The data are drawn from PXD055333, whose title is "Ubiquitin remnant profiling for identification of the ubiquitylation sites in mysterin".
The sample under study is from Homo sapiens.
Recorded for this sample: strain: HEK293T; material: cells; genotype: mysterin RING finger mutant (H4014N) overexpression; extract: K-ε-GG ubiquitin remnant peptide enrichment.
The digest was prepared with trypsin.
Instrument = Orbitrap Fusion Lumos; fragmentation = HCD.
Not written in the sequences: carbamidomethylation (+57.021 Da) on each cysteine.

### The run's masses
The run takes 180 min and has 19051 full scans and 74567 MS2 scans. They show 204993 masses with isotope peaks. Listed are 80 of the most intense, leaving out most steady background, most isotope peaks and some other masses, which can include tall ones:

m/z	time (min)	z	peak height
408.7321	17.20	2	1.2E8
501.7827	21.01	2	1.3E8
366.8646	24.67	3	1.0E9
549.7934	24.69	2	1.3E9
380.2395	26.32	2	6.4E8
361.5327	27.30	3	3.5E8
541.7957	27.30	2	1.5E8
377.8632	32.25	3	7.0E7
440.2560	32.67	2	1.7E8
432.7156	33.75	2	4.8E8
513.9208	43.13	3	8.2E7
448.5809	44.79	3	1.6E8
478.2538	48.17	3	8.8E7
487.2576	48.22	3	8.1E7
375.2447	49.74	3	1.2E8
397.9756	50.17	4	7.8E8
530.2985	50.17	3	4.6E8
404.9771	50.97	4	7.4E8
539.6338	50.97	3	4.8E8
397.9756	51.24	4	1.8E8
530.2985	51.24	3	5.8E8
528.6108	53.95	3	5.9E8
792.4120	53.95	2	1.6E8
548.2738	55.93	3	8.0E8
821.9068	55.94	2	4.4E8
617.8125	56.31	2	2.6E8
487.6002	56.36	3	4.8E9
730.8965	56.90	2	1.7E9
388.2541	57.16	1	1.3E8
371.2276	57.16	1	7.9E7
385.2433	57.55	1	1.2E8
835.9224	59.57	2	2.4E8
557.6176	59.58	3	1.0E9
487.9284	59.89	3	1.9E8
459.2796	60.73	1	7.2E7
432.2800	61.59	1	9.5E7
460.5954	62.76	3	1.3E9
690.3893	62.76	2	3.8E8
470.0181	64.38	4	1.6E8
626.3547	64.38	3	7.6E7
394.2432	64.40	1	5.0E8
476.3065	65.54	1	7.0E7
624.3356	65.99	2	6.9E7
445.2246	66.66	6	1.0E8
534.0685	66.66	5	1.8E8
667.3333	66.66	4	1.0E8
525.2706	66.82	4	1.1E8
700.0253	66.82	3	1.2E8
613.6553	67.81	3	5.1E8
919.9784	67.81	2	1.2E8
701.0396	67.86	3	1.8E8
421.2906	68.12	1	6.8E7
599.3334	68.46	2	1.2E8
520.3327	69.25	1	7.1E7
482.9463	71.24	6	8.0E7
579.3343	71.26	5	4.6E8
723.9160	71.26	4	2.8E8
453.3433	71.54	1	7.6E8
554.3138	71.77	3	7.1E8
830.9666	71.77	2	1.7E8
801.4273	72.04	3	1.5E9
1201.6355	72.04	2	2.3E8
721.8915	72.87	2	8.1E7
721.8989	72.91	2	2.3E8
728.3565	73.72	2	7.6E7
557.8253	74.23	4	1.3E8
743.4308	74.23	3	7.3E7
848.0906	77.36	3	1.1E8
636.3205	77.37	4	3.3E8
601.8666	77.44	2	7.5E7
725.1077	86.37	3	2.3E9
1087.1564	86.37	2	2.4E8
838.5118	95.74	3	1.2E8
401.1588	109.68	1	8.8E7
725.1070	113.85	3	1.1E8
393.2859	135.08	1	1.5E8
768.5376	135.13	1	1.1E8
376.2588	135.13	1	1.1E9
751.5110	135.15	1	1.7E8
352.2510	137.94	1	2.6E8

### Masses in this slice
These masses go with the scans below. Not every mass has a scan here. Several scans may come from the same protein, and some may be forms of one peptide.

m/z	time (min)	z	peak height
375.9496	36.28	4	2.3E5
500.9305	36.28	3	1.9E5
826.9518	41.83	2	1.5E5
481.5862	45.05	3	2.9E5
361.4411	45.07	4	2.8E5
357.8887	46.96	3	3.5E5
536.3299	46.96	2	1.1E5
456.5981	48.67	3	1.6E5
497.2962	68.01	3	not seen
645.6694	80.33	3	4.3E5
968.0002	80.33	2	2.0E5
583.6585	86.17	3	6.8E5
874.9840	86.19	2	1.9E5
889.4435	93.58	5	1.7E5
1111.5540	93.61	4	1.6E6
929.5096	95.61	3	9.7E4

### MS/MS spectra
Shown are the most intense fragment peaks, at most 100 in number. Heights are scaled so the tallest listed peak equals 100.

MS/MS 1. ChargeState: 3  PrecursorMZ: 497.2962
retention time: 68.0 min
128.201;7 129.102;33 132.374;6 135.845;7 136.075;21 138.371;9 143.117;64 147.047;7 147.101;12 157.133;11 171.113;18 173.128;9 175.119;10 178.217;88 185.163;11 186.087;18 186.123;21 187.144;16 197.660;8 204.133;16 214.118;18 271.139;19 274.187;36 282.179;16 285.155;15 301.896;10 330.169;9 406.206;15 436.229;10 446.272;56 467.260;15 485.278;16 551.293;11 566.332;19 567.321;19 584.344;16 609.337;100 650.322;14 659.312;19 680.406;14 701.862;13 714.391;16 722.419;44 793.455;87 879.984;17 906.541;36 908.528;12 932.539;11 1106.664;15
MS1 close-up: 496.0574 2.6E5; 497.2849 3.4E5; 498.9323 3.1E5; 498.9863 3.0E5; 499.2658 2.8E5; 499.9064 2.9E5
Explained peaks:
- y1-H2O+, 129.102
- immonium Y, 136.075
- a2+, 143.117
- b2+, 171.113
- int AN, 186.087
- y2-H2O+, 186.123
- y2+, 204.133
- int NV, 214.118
- b3+, 285.155
- int YK[GG], 406.206
- y3+, 446.272
- b6-H2O+, 566.332
- b6-NH3+, 567.321
- b6+, 584.344
- y4+, 609.337
- b7-NH3+, 680.406
- y5+, 722.419
- y6+, 793.455
- y7+, 906.541
- y9+, 1106.664
ID: VANVSLLALYK[GG]GK
Reliability: confident
Runners-up: nothing close
Protein: Small ribosomal subunit protein uS12 (RPS23, P62266)

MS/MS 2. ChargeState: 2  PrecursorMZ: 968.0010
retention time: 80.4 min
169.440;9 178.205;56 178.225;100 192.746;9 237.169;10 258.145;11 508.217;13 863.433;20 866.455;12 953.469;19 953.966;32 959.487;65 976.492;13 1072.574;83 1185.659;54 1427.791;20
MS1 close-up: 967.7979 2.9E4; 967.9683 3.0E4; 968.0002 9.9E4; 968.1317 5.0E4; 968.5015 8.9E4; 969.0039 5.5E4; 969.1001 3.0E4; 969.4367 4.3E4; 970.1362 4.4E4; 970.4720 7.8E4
Explained peaks:
- b7+, 863.433
- y8+, 959.487
- y9+, 1072.574
- y10+, 1185.659
- y11+, 1427.791
ID: SSDFAK[GG]IINNTENLVR
Reliability: probable
Runners-up: nothing close
Protein: Phosphoserine aminotransferase (PSAT1, Q9Y617)

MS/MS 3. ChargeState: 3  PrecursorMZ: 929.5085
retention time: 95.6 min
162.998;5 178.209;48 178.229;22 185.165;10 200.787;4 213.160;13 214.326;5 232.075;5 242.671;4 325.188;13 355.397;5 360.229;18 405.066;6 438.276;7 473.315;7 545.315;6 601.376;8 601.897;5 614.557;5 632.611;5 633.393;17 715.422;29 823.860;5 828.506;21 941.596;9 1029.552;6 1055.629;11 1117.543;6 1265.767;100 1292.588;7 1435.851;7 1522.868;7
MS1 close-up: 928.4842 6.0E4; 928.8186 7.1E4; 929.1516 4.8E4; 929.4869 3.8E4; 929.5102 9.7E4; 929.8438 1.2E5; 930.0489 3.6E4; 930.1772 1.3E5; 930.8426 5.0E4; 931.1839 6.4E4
Explained peaks:
- a2+, 185.165
- b2+, 213.160
- int PLN, 325.188
- b3+, 360.229
- b4+, 473.315
- y4+, 545.315
- b5+, 601.376
- y11++, 633.393
- b7+, 715.422
- y7+, 828.506
- y8+, 941.596
- y9+, 1055.629
- b11+, 1117.543
- y11+, 1265.767
- y13+, 1435.851
ID: VIFLQGGGCGQFSAVPLNLIGLK[GG]AGR
Reliability: probable
Runners-up: nothing close
Protein: Phosphoserine aminotransferase (PSAT1, Q9Y617)

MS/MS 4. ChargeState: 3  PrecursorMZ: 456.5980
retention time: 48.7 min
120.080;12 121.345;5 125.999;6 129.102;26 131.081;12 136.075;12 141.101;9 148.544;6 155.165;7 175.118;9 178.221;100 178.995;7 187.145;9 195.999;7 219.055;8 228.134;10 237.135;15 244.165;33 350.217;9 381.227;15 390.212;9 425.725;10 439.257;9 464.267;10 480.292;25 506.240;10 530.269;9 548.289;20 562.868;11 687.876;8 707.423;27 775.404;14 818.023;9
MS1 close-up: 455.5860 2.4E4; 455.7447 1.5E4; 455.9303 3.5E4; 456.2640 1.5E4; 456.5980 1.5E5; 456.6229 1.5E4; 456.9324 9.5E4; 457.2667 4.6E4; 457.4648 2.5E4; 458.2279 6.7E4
Explained peaks:
- immonium F, 120.080
- y1-H2O+, 129.102
- y2+, 244.165
- int IVH, 350.217
- y3+, 381.227
- b2+, 390.212
- y4+, 480.292
- b4-H2O+, 530.269
- b4+, 548.289
- y6+, 707.423
- b6+, 775.404
ID: K[GG]FGTINIVHPK
Reliability: confident
Runners-up: nothing close
Protein: Phosphoserine aminotransferase (PSAT1, Q9Y617)

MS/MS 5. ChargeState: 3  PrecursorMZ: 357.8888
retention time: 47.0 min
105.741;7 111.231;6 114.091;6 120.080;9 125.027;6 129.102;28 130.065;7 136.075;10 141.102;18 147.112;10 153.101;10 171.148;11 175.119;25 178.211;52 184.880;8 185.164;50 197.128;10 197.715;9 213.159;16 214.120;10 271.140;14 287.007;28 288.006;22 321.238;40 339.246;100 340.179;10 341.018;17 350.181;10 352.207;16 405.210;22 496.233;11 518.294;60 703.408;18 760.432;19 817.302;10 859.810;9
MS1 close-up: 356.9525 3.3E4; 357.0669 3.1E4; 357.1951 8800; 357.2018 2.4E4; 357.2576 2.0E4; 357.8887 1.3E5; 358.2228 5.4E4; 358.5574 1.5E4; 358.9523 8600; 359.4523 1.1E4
Explained peaks:
- y1+, 175.119
- a2+, 185.164
- b2+, 213.159
- parent-NH3+++, 352.207
- y3+, 405.210
- y4+, 518.294
- y5+, 760.432
ID: LVVK[GG]LTER
Reliability: confident
Runners-up: nothing close
Protein: Chaperone Ric-8A (RIC8A, Q9NPQ8)

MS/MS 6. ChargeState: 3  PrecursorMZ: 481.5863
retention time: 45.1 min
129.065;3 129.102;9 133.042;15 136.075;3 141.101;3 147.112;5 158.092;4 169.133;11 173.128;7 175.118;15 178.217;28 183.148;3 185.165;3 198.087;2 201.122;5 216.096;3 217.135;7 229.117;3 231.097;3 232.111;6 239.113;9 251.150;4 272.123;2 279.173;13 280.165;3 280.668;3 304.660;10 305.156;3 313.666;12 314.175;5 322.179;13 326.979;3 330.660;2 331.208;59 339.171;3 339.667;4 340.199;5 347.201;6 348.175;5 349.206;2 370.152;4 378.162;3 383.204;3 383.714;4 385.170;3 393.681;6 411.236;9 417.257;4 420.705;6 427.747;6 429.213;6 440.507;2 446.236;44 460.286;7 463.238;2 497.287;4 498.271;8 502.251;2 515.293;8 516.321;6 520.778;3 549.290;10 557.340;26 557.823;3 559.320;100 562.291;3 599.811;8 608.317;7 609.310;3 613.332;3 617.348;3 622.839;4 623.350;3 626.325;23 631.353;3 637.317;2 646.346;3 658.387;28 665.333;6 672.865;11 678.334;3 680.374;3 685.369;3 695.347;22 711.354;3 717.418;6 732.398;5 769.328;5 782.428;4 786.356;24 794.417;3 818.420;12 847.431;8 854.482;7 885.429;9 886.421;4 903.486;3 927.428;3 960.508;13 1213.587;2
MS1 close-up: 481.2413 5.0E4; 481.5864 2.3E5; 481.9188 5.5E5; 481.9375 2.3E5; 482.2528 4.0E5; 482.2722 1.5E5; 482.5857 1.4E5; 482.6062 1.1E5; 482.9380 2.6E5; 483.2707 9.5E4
Explained peaks:
- y1-NH3+, 158.092
- y1+, 175.118
- a2+, 217.135
- y2+, 417.257
- y3+, 516.321
- y8++, 549.290
- y9++, 599.811
- y4-H2O+, 613.332
- y4+, 631.353
- y10++, 665.333
- b6+, 711.354
- y5+, 732.398
- y6+, 847.431
- b8+, 927.428
- y7+, 960.508
ID: LMTHLDTDVK[GG]R
Reliability: probable
Runners-up: nothing close
Protein: Chaperone Ric-8A (RIC8A, Q9NPQ8)

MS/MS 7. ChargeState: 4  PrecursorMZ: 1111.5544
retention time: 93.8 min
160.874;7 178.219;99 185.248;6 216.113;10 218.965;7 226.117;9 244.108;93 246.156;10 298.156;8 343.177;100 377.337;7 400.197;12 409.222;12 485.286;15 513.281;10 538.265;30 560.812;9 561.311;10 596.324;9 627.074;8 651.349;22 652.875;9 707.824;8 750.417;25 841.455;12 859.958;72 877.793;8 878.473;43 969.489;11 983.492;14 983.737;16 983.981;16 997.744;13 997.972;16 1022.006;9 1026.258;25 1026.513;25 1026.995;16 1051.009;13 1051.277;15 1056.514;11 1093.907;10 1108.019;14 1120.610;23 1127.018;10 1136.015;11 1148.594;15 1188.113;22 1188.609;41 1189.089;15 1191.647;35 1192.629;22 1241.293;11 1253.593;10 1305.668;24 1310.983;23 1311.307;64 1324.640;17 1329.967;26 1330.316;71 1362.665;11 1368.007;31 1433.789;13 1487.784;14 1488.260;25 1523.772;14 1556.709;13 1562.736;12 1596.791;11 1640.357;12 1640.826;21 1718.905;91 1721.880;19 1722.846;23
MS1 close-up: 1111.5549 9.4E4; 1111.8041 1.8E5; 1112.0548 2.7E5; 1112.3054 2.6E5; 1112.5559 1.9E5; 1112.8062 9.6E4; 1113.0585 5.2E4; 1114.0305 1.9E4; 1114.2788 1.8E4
Explained peaks:
- a2+, 216.113
- b2+, 244.108
- y2+, 246.156
- b3+, 343.177
- y3+, 409.222
- a5+, 485.286
- b5+, 513.281
- y4+, 538.265
- y8++, 560.812
- y8++ isotope, 561.311
- y9++, 596.324
- y5+, 651.349
- y10++, 652.875
- y6+, 750.417
- y14++, 859.958
- y22+++, 877.793
- y7+, 878.473
- b9-H2O+, 983.492
- y28+++, 1093.907
- y8+, 1120.610
- y20++, 1188.113
- y20++ isotope, 1188.609
- y9+, 1191.647
- y33+++, 1310.983
- y33+++ isotope, 1311.307
- y34+++, 1329.967
- y11+, 1433.789
- y25++, 1487.784
- b14+, 1556.709
- y27++, 1596.791
- y28++, 1640.357
- y14+, 1718.905
- y29++, 1721.880
ID: GWVLGPNNYYSFASQQQKPEDTTIPSTELAK[GG]QVIEYAR
Reliability: confident
Runners-up: nothing close
Protein: 26S proteasome non-ATPase regulatory subunit 8 (PSMD8, P48556)

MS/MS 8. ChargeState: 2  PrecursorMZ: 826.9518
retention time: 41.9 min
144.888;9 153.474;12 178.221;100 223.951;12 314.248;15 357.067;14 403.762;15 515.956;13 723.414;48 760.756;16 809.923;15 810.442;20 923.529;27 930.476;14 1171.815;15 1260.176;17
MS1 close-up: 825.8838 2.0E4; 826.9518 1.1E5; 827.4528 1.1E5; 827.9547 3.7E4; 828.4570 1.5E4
Explained peaks:
- y6+, 723.414
- y7+, 810.442
- y8+, 923.529
- b8+, 930.476
ID: GK[GG]SETILSPPPEKR
Reliability: possible
Runners-up: nothing close
Protein: Core histone macro-H2A.2 (MACROH2A2, Q9P0M6), if the peptide is right

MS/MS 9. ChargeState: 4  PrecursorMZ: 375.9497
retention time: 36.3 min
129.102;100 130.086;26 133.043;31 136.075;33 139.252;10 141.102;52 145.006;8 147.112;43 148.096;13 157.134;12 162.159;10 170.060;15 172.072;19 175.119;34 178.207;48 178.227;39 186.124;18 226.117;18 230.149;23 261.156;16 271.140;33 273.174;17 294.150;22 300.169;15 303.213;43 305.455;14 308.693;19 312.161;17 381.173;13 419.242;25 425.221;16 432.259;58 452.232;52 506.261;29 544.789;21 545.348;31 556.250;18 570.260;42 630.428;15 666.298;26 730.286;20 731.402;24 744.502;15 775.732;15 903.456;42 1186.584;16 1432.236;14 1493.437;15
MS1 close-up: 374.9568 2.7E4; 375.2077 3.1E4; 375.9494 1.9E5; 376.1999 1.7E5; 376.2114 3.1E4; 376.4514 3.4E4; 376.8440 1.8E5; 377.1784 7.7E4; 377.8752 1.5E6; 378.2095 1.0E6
Explained peaks:
- y1+, 175.119
- y4++, 273.174
- y2+, 303.213
- y5++, 308.693
- y3+, 432.259
- y8++, 452.232
- y4+, 545.348
- y6+, 731.402
- y8+, 903.456
ID: IGNAK[GG]GDDALEKR
Reliability: confident
Runners-up: nothing close
Protein: Phosphoserine aminotransferase (PSAT1, Q9Y617)

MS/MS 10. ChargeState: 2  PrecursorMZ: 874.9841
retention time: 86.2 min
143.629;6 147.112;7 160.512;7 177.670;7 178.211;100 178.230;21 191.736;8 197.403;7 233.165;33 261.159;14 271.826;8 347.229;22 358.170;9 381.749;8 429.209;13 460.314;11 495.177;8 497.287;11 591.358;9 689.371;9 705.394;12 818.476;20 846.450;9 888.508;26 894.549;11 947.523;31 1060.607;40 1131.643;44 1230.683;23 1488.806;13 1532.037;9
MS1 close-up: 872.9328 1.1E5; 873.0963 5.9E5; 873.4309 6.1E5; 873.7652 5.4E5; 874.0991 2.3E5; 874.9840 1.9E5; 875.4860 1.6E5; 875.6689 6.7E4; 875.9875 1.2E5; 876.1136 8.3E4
Explained peaks:
- y1+, 147.112
- a2+, 233.165
- b2+, 261.159
- y3+, 347.229
- b3-H2O+, 358.170
- int DK[GG]A, 429.209
- y4+, 460.314
- y5+, 591.358
- b5+, 689.371
- y6+, 705.394
- y7+, 818.476
- y8+, 947.523
- y9+, 1060.607
- y10+, 1131.643
- y12+, 1488.806
ID: FLDK[GG]ALELNMLSLK
Reliability: confident
Runners-up: nothing close
Protein: Phosphoserine aminotransferase (PSAT1, Q9Y617)

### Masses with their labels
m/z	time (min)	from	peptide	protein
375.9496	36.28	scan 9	IGNAK[GG]GDDALEKR	PSAT1
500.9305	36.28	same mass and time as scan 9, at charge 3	IGNAK[GG]GDDALEKR	PSAT1
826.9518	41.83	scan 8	GK[GG]SETILSPPPEKR (uncertain)	MACROH2A2, if the peptide is right
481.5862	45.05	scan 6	LMTHLDTDVK[GG]R	RIC8A
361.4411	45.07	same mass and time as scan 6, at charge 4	LMTHLDTDVK[GG]R	RIC8A
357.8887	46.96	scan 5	LVVK[GG]LTER	RIC8A
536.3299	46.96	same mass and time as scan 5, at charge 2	LVVK[GG]LTER	RIC8A
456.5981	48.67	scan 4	K[GG]FGTINIVHPK	PSAT1
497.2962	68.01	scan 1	VANVSLLALYK[GG]GK	RPS23
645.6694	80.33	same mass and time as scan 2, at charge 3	SSDFAK[GG]IINNTENLVR	PSAT1
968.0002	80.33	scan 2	SSDFAK[GG]IINNTENLVR	PSAT1
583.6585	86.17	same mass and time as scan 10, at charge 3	FLDK[GG]ALELNMLSLK	PSAT1
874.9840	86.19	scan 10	FLDK[GG]ALELNMLSLK	PSAT1
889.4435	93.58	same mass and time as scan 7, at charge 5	GWVLGPNNYYSFASQQQKPEDTTIPSTELAK[GG]QVIEYAR	PSMD8
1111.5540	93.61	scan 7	GWVLGPNNYYSFASQQQKPEDTTIPSTELAK[GG]QVIEYAR	PSMD8
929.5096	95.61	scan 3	VIFLQGGGCGQFSAVPLNLIGLK[GG]AGR	PSAT1

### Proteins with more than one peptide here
- Scans 2, 3, 4, 9 and 10: 5 peptides of Phosphoserine aminotransferase (PSAT1, Q9Y617). These scans cover residues 46-61, 72-97, 117-127 and 307-333 of its 370 residues.
- Scans 5 and 6: 2 peptides of Chaperone Ric-8A (RIC8A, Q9NPQ8). These scans cover residues 140-147 and 380-390 of its 531 residues.